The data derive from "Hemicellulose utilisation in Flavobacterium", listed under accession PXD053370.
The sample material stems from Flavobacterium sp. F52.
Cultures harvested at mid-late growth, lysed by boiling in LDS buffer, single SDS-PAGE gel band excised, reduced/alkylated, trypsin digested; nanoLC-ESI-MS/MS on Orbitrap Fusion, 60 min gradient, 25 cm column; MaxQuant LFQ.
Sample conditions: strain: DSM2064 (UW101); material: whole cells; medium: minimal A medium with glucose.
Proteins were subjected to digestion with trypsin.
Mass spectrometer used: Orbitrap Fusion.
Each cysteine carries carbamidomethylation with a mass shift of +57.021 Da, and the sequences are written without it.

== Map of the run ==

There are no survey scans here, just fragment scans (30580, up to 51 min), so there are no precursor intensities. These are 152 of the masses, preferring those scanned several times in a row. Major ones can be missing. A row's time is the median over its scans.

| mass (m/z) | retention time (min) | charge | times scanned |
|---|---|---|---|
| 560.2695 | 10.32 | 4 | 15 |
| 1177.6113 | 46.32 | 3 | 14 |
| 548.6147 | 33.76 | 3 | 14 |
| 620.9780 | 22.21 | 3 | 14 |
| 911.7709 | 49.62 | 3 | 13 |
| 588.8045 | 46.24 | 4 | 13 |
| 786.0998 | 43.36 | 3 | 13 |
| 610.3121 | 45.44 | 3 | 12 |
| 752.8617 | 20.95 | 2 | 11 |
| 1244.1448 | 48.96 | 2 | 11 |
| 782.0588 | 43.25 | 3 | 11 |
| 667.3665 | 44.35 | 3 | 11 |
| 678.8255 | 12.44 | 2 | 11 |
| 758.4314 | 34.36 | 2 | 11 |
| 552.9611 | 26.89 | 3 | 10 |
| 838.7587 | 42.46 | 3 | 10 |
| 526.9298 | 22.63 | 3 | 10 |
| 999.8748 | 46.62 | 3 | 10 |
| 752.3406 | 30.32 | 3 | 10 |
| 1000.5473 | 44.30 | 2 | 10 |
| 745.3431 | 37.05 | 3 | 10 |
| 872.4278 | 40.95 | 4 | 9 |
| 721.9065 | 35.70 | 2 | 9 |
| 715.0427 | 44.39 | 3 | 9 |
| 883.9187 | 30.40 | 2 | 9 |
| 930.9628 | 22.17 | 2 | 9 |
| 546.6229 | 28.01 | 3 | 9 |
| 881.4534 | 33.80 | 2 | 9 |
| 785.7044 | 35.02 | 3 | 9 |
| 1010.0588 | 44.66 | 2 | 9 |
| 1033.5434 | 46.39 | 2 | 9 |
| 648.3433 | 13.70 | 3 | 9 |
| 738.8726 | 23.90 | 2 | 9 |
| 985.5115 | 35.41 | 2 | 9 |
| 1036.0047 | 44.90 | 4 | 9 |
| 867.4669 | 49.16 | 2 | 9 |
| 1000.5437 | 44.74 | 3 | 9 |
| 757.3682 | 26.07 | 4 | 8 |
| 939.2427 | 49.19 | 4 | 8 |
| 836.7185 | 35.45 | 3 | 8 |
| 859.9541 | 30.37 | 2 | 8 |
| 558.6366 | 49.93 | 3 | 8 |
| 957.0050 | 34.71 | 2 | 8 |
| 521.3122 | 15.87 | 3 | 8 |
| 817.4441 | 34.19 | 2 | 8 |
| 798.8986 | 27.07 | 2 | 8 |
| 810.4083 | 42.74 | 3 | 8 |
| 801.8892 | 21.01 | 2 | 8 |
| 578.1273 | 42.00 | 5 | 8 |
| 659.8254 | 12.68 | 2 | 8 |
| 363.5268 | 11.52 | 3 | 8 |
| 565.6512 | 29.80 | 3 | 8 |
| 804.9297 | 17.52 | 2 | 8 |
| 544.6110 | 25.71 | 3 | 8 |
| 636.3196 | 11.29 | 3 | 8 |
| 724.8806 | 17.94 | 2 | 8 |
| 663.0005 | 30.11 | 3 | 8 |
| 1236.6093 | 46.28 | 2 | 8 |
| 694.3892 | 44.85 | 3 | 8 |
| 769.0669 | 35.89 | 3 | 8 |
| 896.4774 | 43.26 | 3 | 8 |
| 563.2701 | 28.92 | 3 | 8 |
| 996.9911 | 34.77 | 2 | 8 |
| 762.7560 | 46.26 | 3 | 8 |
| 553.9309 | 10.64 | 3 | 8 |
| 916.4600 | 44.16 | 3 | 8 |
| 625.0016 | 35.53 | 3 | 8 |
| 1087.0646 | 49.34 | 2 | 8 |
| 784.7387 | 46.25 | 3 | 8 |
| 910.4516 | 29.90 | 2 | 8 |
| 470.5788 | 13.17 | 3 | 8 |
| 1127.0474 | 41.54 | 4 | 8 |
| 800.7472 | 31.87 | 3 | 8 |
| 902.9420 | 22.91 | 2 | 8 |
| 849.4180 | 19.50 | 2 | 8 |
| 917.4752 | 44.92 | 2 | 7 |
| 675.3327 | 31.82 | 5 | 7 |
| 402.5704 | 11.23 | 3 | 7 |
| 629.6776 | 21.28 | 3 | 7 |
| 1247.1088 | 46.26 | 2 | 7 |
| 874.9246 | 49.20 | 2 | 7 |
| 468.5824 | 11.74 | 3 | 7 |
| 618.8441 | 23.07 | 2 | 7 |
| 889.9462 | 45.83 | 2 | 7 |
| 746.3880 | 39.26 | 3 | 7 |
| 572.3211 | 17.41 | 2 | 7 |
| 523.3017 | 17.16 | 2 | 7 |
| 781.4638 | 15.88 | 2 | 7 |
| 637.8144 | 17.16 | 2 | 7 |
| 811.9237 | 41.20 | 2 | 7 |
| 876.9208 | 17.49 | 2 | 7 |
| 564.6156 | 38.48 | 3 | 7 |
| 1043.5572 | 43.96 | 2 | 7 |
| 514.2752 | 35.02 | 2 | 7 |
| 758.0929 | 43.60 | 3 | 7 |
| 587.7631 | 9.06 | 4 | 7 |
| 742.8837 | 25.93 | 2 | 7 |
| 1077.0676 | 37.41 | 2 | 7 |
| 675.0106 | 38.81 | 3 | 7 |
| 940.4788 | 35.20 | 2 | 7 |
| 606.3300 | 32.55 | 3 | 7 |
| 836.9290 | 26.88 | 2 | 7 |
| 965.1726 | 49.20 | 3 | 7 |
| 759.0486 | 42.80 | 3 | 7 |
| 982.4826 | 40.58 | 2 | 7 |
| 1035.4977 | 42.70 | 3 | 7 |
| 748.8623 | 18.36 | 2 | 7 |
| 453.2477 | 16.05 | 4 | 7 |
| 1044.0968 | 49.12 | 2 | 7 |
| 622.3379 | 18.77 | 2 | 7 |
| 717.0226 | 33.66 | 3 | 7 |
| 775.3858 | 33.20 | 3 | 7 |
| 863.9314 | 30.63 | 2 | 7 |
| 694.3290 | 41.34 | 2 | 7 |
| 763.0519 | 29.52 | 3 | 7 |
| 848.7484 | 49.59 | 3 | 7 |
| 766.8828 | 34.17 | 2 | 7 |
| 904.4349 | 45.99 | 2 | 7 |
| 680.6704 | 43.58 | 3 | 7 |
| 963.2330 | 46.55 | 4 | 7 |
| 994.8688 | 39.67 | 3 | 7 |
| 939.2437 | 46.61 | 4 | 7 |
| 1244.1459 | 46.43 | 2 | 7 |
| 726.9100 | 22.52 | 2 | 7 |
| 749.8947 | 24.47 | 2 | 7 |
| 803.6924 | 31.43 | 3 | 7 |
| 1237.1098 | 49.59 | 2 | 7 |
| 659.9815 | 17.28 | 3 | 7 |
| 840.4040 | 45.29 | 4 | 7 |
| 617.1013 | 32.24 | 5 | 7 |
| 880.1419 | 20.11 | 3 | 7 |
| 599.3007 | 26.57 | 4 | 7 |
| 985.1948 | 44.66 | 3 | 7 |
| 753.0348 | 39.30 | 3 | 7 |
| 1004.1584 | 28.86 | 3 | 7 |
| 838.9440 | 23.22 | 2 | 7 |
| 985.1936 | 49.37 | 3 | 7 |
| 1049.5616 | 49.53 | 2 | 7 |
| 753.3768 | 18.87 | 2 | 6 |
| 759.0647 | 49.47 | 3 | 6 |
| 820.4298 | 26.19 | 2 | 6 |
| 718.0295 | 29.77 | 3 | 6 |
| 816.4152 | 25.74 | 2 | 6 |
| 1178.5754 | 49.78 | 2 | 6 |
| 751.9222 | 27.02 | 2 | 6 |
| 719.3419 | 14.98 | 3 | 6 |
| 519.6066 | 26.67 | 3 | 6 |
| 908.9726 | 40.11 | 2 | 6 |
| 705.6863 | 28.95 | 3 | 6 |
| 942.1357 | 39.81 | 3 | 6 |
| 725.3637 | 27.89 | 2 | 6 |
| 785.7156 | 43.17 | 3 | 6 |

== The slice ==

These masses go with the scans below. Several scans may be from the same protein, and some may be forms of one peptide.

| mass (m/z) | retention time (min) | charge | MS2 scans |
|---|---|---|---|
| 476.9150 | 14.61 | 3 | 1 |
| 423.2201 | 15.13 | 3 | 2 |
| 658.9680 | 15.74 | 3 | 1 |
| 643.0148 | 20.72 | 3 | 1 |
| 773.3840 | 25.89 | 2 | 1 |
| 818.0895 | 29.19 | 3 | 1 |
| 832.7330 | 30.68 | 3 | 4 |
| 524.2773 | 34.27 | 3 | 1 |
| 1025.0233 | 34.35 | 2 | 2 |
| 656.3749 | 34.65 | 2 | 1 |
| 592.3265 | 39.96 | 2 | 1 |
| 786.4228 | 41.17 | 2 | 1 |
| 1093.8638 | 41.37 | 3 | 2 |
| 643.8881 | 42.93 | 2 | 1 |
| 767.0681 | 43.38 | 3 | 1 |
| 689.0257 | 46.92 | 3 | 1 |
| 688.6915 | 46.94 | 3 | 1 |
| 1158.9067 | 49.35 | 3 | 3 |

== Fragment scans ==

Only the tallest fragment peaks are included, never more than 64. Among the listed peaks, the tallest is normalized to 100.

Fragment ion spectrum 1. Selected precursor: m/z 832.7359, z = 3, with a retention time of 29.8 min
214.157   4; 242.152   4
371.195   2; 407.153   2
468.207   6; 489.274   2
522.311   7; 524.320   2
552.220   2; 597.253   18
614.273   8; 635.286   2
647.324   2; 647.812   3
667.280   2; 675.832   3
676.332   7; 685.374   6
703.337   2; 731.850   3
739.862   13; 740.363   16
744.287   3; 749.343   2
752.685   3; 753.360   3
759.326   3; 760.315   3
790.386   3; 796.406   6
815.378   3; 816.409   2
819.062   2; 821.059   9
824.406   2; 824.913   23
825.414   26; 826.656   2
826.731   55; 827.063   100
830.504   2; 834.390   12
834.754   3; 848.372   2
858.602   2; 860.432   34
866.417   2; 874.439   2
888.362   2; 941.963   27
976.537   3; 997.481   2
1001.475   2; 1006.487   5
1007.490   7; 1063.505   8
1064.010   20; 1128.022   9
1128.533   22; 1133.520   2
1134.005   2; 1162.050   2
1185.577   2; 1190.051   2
Plausible peptides:
1. QLENEYAGIQGDMAYKYPIHR [99%]
From: Aspartate-semialdehyde dehydrogenase (asd, A0A444W2M9, Flavobacterium anhuiense)
Peak annotations: {"522.311": "y4", "685.374": "y5", "976.537": "y7", "647.324": "y10^2", "675.832": "y11^2", "739.862": "y12^2", "796.406": "y13^2", "824.913": "y14^2", "860.432": "y15^2", "941.963": "y16^2", "1006.487": "y17^2", "1063.505": "y18^2", "1128.022": "y19^2", "242.152": "b2", "371.195": "b3", "614.273": "b5", "848.372": "b7", "816.409": "y14-NH3^2", "997.481": "y17-H2O^2", "468.207": "b4-NH3", "597.253": "b5-NH3", "759.326": "b6-H2O", "760.315": "b6-NH3", "888.362": "b8-NH3", "1128.533": "b10-H2O", "214.157": "a2", "826.731": "precursor-H2O^3", "827.063": "precursor-NH3^3", "407.153": "internal-NEY", "740.363": "y12^2+i", "825.414": "y14^2+i", "1064.010": "y18^2+i"}

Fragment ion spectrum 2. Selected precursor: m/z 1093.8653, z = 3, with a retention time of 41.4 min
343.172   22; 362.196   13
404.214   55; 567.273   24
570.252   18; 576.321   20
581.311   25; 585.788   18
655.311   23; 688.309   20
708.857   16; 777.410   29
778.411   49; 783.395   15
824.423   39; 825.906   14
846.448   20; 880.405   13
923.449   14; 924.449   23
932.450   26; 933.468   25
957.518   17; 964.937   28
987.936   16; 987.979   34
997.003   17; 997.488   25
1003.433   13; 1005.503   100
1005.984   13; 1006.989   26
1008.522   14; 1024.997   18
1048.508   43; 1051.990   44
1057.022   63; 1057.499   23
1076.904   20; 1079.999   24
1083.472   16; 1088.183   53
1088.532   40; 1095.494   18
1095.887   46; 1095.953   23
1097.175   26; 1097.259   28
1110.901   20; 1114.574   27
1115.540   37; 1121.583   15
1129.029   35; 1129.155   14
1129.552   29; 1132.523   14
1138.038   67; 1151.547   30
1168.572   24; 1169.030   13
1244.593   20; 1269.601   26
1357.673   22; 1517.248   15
Plausible peptides:
1. EILHNTDGVVVQDNLDTFTYPMPLYAEGK [90%]
From: Aspartate-semialdehyde dehydrogenase (asd, A0A444W2M9, Flavobacterium anhuiense)
Peak annotations: {"404.214": "y4", "567.273": "y5", "777.410": "y7", "1005.503": "y9", "1168.572": "y10", "1269.601": "y11", "708.857": "y12^2", "987.979": "y17^2", "1051.990": "y18^2", "880.405": "b8", "824.423": "b15^2", "932.450": "b17^2", "1005.984": "b18^2", "1138.038": "b20^2", "1151.547": "y10-NH3", "923.449": "b17-H2O^2", "997.003": "b18-H2O^2", "997.488": "b18-NH3^2", "1129.029": "b20-H2O^2", "1129.552": "b20-NH3^2", "1088.183": "precursor-NH3^3"}

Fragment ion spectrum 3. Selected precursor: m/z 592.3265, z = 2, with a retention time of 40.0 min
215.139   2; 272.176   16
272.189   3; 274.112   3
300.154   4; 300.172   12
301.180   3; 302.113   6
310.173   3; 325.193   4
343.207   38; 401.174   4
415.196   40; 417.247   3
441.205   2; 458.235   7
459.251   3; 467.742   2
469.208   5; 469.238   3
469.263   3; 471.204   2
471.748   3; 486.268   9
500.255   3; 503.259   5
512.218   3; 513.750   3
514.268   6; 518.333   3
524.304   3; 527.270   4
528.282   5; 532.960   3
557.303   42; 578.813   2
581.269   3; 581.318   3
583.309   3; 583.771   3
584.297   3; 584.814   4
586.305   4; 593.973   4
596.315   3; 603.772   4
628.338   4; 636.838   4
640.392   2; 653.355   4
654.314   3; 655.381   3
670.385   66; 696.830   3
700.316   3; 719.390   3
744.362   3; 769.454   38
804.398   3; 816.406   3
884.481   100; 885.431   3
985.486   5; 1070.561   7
Plausible peptides:
1. LWDVLVDPAR [99%]
From: S-adenosylmethionine:tRNA ribosyltransferase-isomerase (queA, A0A1G5K634, Flavobacterium anhuiense)
Peak annotations: {"343.207": "y3", "458.235": "y4", "557.303": "y5", "670.385": "y6", "769.454": "y7", "884.481": "y8", "1070.561": "y9", "300.172": "b2", "415.196": "b3", "514.268": "b4", "441.205": "y4-NH3", "653.355": "y6-NH3", "527.270": "y9-NH3^2", "272.176": "a2", "486.268": "a4", "302.113": "internal-WD"}

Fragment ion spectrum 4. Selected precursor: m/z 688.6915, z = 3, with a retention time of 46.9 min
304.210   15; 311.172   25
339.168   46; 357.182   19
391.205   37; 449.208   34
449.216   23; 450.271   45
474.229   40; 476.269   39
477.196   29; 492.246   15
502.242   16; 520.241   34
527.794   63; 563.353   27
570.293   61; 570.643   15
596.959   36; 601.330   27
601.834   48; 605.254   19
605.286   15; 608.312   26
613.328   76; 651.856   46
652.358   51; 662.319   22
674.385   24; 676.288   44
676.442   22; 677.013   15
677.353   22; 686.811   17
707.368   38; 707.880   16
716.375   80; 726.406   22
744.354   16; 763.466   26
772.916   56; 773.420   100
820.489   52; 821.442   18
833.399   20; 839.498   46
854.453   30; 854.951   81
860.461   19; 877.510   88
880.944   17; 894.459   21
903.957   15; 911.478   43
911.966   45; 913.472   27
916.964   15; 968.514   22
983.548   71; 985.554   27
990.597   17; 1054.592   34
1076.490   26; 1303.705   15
Plausible peptides:
1. ELNYIETFAGSLLHELSK [99%]
Peak annotations: {"476.269": "y4", "613.328": "y5", "726.406": "y6", "839.498": "y7", "983.548": "y9", "1054.592": "y10", "527.794": "y10^2", "601.330": "y11^2", "651.856": "y12^2", "716.375": "y13^2", "772.916": "y14^2", "854.453": "y15^2", "911.478": "y16^2", "357.182": "b3", "520.241": "b4", "707.368": "y13-H2O^2", "339.168": "b3-H2O", "744.354": "b6-H2O", "492.246": "a4", "652.358": "y12^2+i", "773.420": "y14^2+i"}

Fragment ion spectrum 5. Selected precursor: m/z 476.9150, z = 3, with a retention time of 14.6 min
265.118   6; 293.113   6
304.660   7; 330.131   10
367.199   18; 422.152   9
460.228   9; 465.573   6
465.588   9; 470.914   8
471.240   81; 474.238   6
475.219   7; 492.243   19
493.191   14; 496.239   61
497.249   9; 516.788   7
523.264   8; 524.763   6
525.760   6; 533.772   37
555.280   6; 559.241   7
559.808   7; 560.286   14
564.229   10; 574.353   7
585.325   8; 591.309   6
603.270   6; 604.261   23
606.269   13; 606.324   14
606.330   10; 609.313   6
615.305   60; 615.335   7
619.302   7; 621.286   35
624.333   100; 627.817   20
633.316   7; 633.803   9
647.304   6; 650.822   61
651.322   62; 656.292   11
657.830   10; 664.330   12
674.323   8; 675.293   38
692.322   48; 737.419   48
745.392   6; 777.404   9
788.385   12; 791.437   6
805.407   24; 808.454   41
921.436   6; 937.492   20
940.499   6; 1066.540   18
Plausible peptides:
1. KAYEEAIKEGYK [99%]
From: S-adenosylmethionine:tRNA ribosyltransferase-isomerase (queA, A0A1G5K634, Flavobacterium anhuiense)
Peak annotations: {"367.199": "y3", "496.239": "y4", "624.333": "y5", "737.419": "y6", "808.454": "y7", "937.492": "y8", "1066.540": "y9", "533.772": "y9^2", "615.305": "y10^2", "650.822": "y11^2", "492.243": "b4", "621.286": "b5", "692.322": "b6", "805.407": "b7", "560.286": "b10^2", "606.324": "y5-H2O", "524.763": "y9-H2O^2", "474.238": "b4-H2O", "475.219": "b4-NH3", "603.270": "b5-H2O", "604.261": "b5-NH3", "675.293": "b6-NH3", "788.385": "b7-NH3", "523.264": "b9-NH3^2", "664.330": "a6", "470.914": "precursor-H2O^3", "471.240": "precursor-NH3^3", "265.118": "internal-YE-CO", "293.113": "internal-YE", "330.131": "internal-EEA", "422.152": "internal-YEE", "493.191": "internal-AYEE", "651.322": "y11^2+i"}

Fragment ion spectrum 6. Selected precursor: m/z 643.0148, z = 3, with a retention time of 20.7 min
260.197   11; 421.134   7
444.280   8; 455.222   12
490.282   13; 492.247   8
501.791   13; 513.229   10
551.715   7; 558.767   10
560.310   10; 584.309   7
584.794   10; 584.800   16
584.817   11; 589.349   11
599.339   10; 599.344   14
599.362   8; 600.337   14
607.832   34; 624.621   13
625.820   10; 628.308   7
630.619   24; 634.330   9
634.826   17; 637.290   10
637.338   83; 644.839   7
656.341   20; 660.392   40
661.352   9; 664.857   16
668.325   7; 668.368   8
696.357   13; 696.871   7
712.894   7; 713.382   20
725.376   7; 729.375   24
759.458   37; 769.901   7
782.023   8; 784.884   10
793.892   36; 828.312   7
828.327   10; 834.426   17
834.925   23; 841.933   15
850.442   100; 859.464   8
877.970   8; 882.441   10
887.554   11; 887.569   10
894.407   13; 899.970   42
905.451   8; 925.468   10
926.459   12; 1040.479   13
Plausible peptides:
1. KVIEENPDDKVAVTELK [99%]
Peak annotations: {"260.197": "y2", "490.282": "y4", "589.349": "y5", "660.392": "y6", "759.458": "y7", "887.554": "y8", "444.280": "y8^2", "501.791": "y9^2", "607.832": "y11^2", "664.857": "y12^2", "729.375": "y13^2", "793.892": "y14^2", "850.442": "y15^2", "899.970": "y16^2", "599.339": "b5", "713.382": "b6", "925.468": "b8", "1040.479": "b9", "584.794": "b10^2", "634.330": "b11^2", "769.901": "b14^2", "834.426": "b15^2", "656.341": "y12-NH3^2", "784.884": "y14-H2O^2", "841.933": "y15-NH3^2", "696.357": "b6-NH3", "625.820": "b11-NH3^2", "882.441": "b16-NH3^2", "637.338": "precursor-NH3^3", "834.925": "b15^2+i"}

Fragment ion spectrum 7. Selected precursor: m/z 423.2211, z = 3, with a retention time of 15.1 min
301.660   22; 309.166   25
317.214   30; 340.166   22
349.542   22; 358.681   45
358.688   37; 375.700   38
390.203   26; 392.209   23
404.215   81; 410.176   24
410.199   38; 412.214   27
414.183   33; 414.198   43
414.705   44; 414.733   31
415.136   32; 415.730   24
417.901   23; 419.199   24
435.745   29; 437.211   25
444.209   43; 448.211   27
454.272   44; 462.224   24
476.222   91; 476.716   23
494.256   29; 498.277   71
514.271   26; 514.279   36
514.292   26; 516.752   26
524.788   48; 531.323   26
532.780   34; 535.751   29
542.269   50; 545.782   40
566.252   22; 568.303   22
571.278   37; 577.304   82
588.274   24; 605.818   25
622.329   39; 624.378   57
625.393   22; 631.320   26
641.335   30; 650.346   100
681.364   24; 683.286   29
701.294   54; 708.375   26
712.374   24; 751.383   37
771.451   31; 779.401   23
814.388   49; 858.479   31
Plausible peptides:
1. GGSAHSFGIHVAK [99%]
From: DNA mismatch repair protein MutS (mutS, A0ABY0M578, Flavobacterium anhuiense)
Peak annotations: {"317.214": "y3", "454.272": "y4", "624.378": "y6", "771.451": "y7", "858.479": "y8", "498.277": "y9^2", "577.304": "y11^2", "605.818": "y12^2", "404.215": "y12^3", "410.176": "b5", "701.294": "b8", "814.388": "b9", "476.222": "b10^2", "524.788": "y10-H2O^2", "568.303": "y11-H2O^2", "683.286": "b8-H2O", "516.752": "b11-H2O^2"}

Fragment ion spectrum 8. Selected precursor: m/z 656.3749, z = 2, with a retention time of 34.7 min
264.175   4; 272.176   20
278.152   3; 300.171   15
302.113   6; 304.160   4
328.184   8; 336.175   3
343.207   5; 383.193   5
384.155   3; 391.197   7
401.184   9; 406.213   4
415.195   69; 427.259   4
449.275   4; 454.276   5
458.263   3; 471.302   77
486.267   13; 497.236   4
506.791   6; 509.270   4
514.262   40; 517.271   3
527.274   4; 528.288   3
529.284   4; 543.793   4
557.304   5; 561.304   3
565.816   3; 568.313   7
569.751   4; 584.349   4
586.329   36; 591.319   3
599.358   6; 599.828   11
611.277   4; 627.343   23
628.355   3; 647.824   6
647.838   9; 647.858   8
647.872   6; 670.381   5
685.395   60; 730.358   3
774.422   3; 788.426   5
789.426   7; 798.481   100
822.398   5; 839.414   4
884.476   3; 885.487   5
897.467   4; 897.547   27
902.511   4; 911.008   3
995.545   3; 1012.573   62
Against scan 3, the neutral mass is about 128.10 Da heavier. Shared peaks include scan 3's b2, b3 and b4. Shifted by that mass: scan 3's y3 to 471.302 (y4 here), y4 to 586.329 (y5 here), y5 to 685.395 (y6 here), y6 to 798.481 (y7 here), y7 to 897.547 (y8 here).
Plausible peptides:
1. LWDVLVDPARK [99%]
From: S-adenosylmethionine:tRNA ribosyltransferase-isomerase (queA, A0A1G5K634, Flavobacterium anhuiense)
Peak annotations: {"471.302": "y4", "586.329": "y5", "685.395": "y6", "343.207": "y6^2", "798.481": "y7", "897.547": "y8", "449.275": "y8^2", "1012.573": "y9", "506.791": "y9^2", "599.828": "y10^2", "300.171": "b2", "415.195": "b3", "514.262": "b4", "627.343": "b5", "454.276": "y4-NH3", "568.313": "y5-H2O", "995.545": "y9-NH3", "591.319": "y10-NH3^2", "272.176": "a2", "486.267": "a4", "647.858": "precursor-NH3^2", "302.113": "internal-WD", "328.184": "internal-DVL", "383.193": "internal-VDPA"}

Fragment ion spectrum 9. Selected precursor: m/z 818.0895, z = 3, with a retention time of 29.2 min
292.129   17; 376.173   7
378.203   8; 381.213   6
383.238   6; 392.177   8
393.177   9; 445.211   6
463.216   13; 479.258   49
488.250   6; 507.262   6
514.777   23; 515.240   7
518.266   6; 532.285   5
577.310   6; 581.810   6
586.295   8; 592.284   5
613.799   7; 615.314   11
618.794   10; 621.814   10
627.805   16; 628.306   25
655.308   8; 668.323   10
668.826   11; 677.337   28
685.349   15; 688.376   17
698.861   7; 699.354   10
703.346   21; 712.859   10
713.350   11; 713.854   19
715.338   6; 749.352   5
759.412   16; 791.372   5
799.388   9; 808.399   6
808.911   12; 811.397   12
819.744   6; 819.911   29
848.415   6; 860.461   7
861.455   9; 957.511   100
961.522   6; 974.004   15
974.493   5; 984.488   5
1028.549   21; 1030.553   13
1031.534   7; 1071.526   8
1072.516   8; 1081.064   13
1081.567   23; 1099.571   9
Plausible peptides:
1. YQTIYAKEEGAVAAPTAGLHFSK [99%]
From: S-adenosylmethionine:tRNA ribosyltransferase-isomerase (queA, A0A1G5K634, Flavobacterium anhuiense)
Peak annotations: {"381.213": "y3", "518.266": "y4", "688.376": "y6", "759.412": "y7", "860.461": "y8", "957.511": "y9", "479.258": "y9^2", "1028.549": "y10", "514.777": "y10^2", "1099.571": "y11", "974.004": "y19^2", "1030.553": "y20^2", "1081.064": "y21^2", "292.129": "b2", "393.177": "b3", "592.284": "b10^2", "627.805": "b11^2", "677.337": "b12^2", "712.859": "b13^2", "1081.567": "y11-H2O", "488.250": "b4-H2O", "618.794": "b11-H2O^2", "668.323": "b12-H2O^2", "668.826": "b12-NH3^2", "378.203": "internal-TIY", "577.310": "internal-PTAGLH"}

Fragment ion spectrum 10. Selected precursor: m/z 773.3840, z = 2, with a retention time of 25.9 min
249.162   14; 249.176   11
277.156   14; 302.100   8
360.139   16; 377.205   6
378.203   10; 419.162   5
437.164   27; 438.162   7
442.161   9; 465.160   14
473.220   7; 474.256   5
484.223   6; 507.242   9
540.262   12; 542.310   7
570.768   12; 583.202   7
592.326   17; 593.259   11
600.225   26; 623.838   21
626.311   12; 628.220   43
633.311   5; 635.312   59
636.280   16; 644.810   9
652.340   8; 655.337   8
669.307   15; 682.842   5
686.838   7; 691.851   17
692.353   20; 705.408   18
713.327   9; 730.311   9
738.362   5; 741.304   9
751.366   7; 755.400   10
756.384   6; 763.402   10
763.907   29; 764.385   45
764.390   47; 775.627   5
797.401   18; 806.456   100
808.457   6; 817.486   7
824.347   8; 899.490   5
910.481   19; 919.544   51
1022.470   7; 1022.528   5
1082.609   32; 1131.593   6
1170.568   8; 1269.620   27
Plausible peptides:
1. YITEELKEYETK [99%]
From: DNA mismatch repair protein MutS (mutS, A0ABY0M578, Flavobacterium anhuiense)
Peak annotations: {"377.205": "y3", "540.262": "y4", "669.307": "y5", "797.401": "y6", "910.481": "y7", "1269.620": "y10", "635.312": "y10^2", "691.851": "y11^2", "277.156": "b2", "378.203": "b3", "507.242": "b4", "636.280": "b5", "626.311": "y10-H2O^2", "682.842": "y11-H2O^2", "249.162": "a2", "764.385": "precursor-H2O^2", "360.139": "internal-TEE", "473.220": "internal-ITEE", "692.353": "y11^2+i"}
Likely interfering peptide: ADDYYITITESKK, 2+, precursor 773.88. Ions: b3 302.100, b4 465.160, y5 592.326, b5 628.220, y6 705.408, b6 741.304, y7 806.456, y8 919.544, y9 1082.609

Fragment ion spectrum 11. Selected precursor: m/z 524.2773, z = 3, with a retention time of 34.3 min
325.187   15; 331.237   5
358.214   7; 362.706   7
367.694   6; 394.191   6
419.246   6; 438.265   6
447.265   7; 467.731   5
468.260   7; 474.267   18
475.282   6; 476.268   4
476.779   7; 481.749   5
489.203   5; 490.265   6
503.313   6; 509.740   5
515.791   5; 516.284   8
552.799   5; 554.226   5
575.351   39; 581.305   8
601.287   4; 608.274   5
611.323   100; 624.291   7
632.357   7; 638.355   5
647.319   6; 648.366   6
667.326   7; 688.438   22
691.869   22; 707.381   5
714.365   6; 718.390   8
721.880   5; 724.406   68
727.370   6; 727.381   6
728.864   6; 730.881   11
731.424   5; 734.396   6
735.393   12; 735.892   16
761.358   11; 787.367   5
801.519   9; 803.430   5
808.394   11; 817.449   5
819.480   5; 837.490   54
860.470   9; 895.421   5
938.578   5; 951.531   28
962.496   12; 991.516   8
Plausible peptides:
1. TSSNDQHLLPFLAK [99%]
From: Acyl-CoA reductase (LuxC) (SAMN02927916_1460, A0ABY0LI90, Flavobacterium anhuiense)
Peak annotations: {"331.237": "y3", "575.351": "y5", "688.438": "y6", "801.519": "y7", "938.578": "y8", "648.366": "y11^2", "691.869": "y12^2", "735.393": "y13^2", "735.892": "y13^2+i"}

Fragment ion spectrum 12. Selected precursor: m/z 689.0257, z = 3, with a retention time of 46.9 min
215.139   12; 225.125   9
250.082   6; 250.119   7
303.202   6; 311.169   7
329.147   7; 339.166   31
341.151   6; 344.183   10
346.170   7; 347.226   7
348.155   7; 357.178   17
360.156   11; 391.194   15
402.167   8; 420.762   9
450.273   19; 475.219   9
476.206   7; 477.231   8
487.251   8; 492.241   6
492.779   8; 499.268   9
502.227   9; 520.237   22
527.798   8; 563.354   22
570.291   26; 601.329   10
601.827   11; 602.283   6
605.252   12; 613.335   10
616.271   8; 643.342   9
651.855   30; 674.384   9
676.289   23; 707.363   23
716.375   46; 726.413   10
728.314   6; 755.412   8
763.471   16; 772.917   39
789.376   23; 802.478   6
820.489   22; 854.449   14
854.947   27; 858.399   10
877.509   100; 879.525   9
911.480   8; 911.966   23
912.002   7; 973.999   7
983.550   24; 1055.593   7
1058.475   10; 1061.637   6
Plausible peptides:
1. ELNYIETFAGSLLHELSK picked at isotope +1 [99%]
Peak annotations: {"347.226": "y3", "613.335": "y5", "726.413": "y6", "983.550": "y9", "527.798": "y10^2", "601.329": "y11^2", "651.855": "y12^2", "716.375": "y13^2", "772.917": "y14^2", "854.449": "y15^2", "357.178": "b3", "520.237": "b4", "643.342": "y12-NH3^2", "225.125": "b2-H2O", "339.166": "b3-H2O", "502.227": "b4-H2O", "215.139": "a2", "492.241": "a4", "344.183": "internal-IET", "391.194": "internal-LNY", "601.827": "y11^2+i", "854.947": "y15^2+i"}

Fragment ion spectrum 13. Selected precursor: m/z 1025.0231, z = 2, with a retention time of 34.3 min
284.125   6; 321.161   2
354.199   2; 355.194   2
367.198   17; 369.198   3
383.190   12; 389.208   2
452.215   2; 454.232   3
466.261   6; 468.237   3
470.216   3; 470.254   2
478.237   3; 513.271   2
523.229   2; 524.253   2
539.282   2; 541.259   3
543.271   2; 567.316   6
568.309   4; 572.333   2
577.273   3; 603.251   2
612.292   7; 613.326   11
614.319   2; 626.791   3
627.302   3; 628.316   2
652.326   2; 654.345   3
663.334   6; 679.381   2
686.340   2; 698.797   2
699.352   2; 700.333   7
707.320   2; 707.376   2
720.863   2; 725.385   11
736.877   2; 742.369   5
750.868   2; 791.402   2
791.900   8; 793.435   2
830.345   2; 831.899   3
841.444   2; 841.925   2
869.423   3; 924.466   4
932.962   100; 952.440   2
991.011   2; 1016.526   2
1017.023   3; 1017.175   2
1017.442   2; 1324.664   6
Plausible peptides:
1. AIPADVSAPHYTNVFVYGK [99%]
Peak annotations: {"367.198": "y3", "466.261": "y4", "613.326": "y5", "614.319": "y10^2", "1324.664": "y11", "791.402": "y14^2", "932.962": "y17^2", "468.237": "b5", "567.316": "b6", "654.345": "b7", "725.385": "b8", "841.925": "b16^2", "924.466": "y17-NH3^2", "707.376": "b8-H2O", "1016.526": "precursor-NH3^2", "284.125": "internal-PAD", "355.194": "internal-VSAP", "383.190": "internal-PADV", "541.259": "internal-PADVSA", "1017.023": "precursor-NH3^2+i"}

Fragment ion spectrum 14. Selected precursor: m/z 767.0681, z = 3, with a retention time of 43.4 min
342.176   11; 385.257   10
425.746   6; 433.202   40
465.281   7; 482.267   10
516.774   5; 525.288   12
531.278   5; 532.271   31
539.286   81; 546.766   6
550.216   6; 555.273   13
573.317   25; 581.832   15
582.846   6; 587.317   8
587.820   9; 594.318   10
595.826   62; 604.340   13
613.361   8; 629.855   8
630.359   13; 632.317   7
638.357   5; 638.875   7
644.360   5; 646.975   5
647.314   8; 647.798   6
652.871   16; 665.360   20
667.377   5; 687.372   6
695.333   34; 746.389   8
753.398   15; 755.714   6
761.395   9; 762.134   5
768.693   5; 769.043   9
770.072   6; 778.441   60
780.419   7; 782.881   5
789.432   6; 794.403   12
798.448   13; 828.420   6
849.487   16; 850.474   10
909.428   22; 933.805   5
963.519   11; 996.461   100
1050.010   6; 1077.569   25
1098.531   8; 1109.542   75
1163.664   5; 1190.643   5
Plausible peptides:
1. THLLEAIANNIISDVYVN(deam)GNK [80%]
2. THLLEAIANNIISDVYVNGN(deam)K [20%]
The peaks do not settle the modification site.
Peak annotations (best match): {"433.202": "y4", "532.271": "y5", "695.333": "y6", "794.403": "y7", "909.428": "y8", "996.461": "y9", "1109.542": "y10", "555.273": "y10^2", "465.281": "b4", "594.318": "b5", "665.360": "b6", "778.441": "b7", "849.487": "b8", "963.519": "b9", "482.267": "b9^2", "1077.569": "b10", "539.286": "b10^2", "1190.643": "b11", "595.826": "b11^2", "753.398": "b14^2", "546.766": "y10-NH3^2", "587.317": "b11-NH3^2", "687.372": "b13-NH3^2", "342.176": "internal-NNI", "587.820": "b11-NH3^2+i"}

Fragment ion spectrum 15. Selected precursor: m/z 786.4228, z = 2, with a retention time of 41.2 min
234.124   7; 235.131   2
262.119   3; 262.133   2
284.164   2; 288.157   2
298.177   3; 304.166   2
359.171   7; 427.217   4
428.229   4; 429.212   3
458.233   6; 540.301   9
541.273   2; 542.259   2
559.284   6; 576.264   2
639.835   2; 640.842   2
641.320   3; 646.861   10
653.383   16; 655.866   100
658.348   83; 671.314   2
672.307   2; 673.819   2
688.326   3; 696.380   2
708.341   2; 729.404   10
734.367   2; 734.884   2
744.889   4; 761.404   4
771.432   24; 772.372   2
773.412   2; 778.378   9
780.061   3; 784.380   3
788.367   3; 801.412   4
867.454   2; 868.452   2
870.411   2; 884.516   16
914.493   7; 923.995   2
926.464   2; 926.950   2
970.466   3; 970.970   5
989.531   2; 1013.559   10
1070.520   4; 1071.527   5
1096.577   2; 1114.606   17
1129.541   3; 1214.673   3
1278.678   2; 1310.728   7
Plausible peptides:
1. NFPVTELIPVASER [99%]
From: Aspartate-semialdehyde dehydrogenase (asd, A0A444W2M9, Flavobacterium anhuiense)
Peak annotations: {"658.348": "y6", "771.432": "y7", "884.516": "y8", "1013.559": "y9", "1114.606": "y10", "1310.728": "y12", "655.866": "y12^2", "729.404": "y13^2", "262.119": "b2", "359.171": "b3", "458.233": "b4", "559.284": "b5", "688.326": "b6", "801.412": "b7", "914.493": "b8", "641.320": "y6-NH3", "646.861": "y12-H2O^2", "541.273": "b5-H2O", "542.259": "b5-NH3", "784.380": "b7-NH3", "234.124": "a2", "773.412": "a7", "298.177": "internal-PVT", "427.217": "internal-PVTE", "540.301": "internal-PVTEL", "653.383": "internal-PVTELI"}

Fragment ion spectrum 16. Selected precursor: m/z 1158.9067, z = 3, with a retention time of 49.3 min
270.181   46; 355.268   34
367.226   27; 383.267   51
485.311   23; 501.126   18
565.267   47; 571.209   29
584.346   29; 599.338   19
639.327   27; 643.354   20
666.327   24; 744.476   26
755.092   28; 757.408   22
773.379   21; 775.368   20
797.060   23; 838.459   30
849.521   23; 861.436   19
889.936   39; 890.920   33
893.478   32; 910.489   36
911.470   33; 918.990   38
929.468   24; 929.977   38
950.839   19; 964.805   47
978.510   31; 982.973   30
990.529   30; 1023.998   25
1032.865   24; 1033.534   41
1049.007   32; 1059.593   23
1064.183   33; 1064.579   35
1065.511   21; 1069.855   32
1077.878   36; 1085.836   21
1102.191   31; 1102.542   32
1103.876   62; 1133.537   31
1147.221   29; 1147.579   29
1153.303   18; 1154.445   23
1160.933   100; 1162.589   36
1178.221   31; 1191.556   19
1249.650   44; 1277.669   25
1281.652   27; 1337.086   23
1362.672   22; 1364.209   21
Plausible peptides:
1. VAVLTDFDGNFSIEMPANADKLVISYVGMETK [60%]
2. something else [40%]
Peak annotations: {"565.267": "y5", "270.181": "b3", "383.267": "b4", "599.338": "b6", "861.436": "b8", "1362.672": "b13-NH3", "355.268": "a4"}

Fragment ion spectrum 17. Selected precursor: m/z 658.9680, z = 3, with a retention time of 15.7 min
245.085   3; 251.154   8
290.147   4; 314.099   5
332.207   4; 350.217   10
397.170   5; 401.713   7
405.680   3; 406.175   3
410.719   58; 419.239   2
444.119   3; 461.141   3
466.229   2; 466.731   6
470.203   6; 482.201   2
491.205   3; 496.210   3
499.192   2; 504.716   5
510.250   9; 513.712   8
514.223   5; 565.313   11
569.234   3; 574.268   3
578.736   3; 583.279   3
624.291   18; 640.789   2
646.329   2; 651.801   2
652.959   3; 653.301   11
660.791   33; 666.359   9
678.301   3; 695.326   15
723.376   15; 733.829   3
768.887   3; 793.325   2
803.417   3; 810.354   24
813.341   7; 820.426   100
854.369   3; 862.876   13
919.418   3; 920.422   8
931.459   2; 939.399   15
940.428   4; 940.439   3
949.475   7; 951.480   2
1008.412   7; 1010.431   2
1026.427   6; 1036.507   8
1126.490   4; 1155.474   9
Plausible peptides:
1. HLVCNADESEPGTFKDR [99%]
From: NADH-quinone oxidoreductase subunit F (SAMN02927916_0702, A0ABY0L8Y9, Flavobacterium anhuiense)
Peak annotations: {"290.147": "y2", "565.313": "y4", "666.359": "y5", "723.376": "y6", "820.426": "y7", "410.719": "y7^2", "949.475": "y8", "1036.507": "y9", "583.279": "y10^2", "640.789": "y11^2", "813.341": "y14^2", "862.876": "y15^2", "919.418": "y16^2", "251.154": "b2", "350.217": "b3", "510.250": "b4", "624.291": "b5", "695.326": "b6", "810.354": "b7", "405.680": "b7^2", "939.399": "b8", "470.203": "b8^2", "1026.427": "b9", "513.712": "b9^2", "1155.474": "b10", "803.417": "y7-NH3", "401.713": "y7-H2O^2", "931.459": "y8-H2O", "466.229": "y8-H2O^2", "466.731": "y8-NH3^2", "574.268": "y10-H2O^2", "854.369": "y15-NH3^2", "332.207": "b3-H2O", "678.301": "b6-NH3", "793.325": "b7-NH3", "397.170": "b7-NH3^2", "1008.412": "b9-H2O", "504.716": "b9-H2O^2", "569.234": "b10-H2O^2", "652.959": "precursor-H2O^3", "653.301": "precursor-NH3^3", "461.141": "internal-CNAD"}

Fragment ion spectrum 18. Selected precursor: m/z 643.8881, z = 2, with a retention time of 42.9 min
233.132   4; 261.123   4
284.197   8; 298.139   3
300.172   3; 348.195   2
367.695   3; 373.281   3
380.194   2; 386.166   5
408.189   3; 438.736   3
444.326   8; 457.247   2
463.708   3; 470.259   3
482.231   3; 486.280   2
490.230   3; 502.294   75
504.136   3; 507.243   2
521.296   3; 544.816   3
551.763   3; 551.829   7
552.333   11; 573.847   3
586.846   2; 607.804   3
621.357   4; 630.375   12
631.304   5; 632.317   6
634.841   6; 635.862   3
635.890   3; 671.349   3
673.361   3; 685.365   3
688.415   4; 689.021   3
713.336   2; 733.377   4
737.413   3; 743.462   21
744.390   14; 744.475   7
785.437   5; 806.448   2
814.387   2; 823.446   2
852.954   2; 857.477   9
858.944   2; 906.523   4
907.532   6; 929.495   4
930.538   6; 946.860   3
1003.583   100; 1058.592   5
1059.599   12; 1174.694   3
Plausible peptides:
1. IAVPYIQELLK [99%]
Peak annotations: {"373.281": "y3", "630.375": "y5", "743.462": "y6", "906.523": "y7", "1003.583": "y8", "502.294": "y8^2", "551.829": "y9^2", "284.197": "b3", "261.123": "internal-PY", "631.304": "internal-PYIQE", "744.390": "internal-PYIQEL"}

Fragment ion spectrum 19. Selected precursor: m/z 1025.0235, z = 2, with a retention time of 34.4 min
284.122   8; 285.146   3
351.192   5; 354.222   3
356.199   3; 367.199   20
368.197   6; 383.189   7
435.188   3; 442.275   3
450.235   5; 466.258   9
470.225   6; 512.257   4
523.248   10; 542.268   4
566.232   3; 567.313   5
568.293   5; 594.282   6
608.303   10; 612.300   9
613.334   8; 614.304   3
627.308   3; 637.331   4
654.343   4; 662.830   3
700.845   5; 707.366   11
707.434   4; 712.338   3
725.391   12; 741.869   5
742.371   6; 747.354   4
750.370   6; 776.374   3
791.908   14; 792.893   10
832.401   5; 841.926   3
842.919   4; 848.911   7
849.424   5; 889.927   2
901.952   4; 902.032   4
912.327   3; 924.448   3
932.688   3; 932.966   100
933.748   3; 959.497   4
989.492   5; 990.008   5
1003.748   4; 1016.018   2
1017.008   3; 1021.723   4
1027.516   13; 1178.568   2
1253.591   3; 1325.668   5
Same precursor as scan 13 and at about the same time. Recurring here: scan 13's b6, b7, b8, b16^2, y3, y4, y5 and y17^2.
Plausible peptides:
1. AIPADVSAPHYTNVFVYGK [99%]
Peak annotations: {"367.199": "y3", "466.258": "y4", "613.334": "y5", "614.304": "y10^2", "662.830": "y11^2", "741.869": "y13^2", "848.911": "y15^2", "932.966": "y17^2", "989.492": "y18^2", "567.313": "b6", "654.343": "b7", "725.391": "b8", "959.497": "b10", "612.300": "b12^2", "841.926": "b16^2", "924.448": "y17-NH3^2", "450.235": "b5-H2O", "707.366": "b8-H2O", "1016.018": "precursor-H2O^2", "284.122": "internal-PAD", "383.189": "internal-PADV", "470.225": "internal-PADVS", "712.338": "internal-PHYTNV", "742.371": "y13^2+i"}

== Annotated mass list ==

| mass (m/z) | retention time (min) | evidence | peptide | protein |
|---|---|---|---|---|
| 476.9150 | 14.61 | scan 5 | KAYEEAIKEGYK | queA |
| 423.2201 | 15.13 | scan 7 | GGSAHSFGIHVAK | mutS |
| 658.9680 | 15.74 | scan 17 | HLVCNADESEPGTFKDR | NADH-quinone oxidoreductase subunit F (A0ABY0L8Y9) |
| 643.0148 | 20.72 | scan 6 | KVIEENPDDKVAVTELK | - |
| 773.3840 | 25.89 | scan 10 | YITEELKEYETK | mutS |
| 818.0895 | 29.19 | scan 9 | YQTIYAKEEGAVAAPTAGLHFSK | queA |
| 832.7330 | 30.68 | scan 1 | QLENEYAGIQGDMAYKYPIHR | asd |
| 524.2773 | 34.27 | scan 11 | TSSNDQHLLPFLAK | Acyl-CoA reductase (LuxC) (A0ABY0LI90) |
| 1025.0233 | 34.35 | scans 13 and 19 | AIPADVSAPHYTNVFVYGK | - |
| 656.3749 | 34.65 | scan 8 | LWDVLVDPARK | queA |
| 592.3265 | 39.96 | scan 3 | LWDVLVDPAR | queA |
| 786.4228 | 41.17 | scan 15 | NFPVTELIPVASER | asd |
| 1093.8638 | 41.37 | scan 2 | EILHNTDGVVVQDNLDTFTYPMPLYAEGK | asd |
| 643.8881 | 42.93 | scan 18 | IAVPYIQELLK | - |
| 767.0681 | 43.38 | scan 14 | THLLEAIANNIISDVYVN(deam)GNK (site uncertain) | - |
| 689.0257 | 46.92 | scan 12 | ELNYIETFAGSLLHELSK picked at isotope +1 | - |
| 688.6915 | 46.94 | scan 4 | ELNYIETFAGSLLHELSK | - |
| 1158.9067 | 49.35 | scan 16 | VAVLTDFDGNFSIEMPANADKLVISYVGMETK (uncertain) | - |

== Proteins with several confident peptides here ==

- Scans 1, 2 and 15: 3 peptides of Aspartate-semialdehyde dehydrogenase (asd, A0A444W2M9, Flavobacterium anhuiense). These scans cover residues 24-37, 165-185 and 253-281 of its 329 residues.
- Scans 3, 5, 8 and 9: 4 peptides of S-adenosylmethionine:tRNA ribosyltransferase-isomerase (queA, A0A1G5K634, Flavobacterium anhuiense). These scans cover residues 93-103, 172-194 and 327-338 of its 349 residues.
- Scans 7 and 10: 2 peptides of DNA mismatch repair protein MutS (mutS, A0ABY0M578, Flavobacterium anhuiense). These scans cover residues 504-515 and 772-784 of its 868 residues.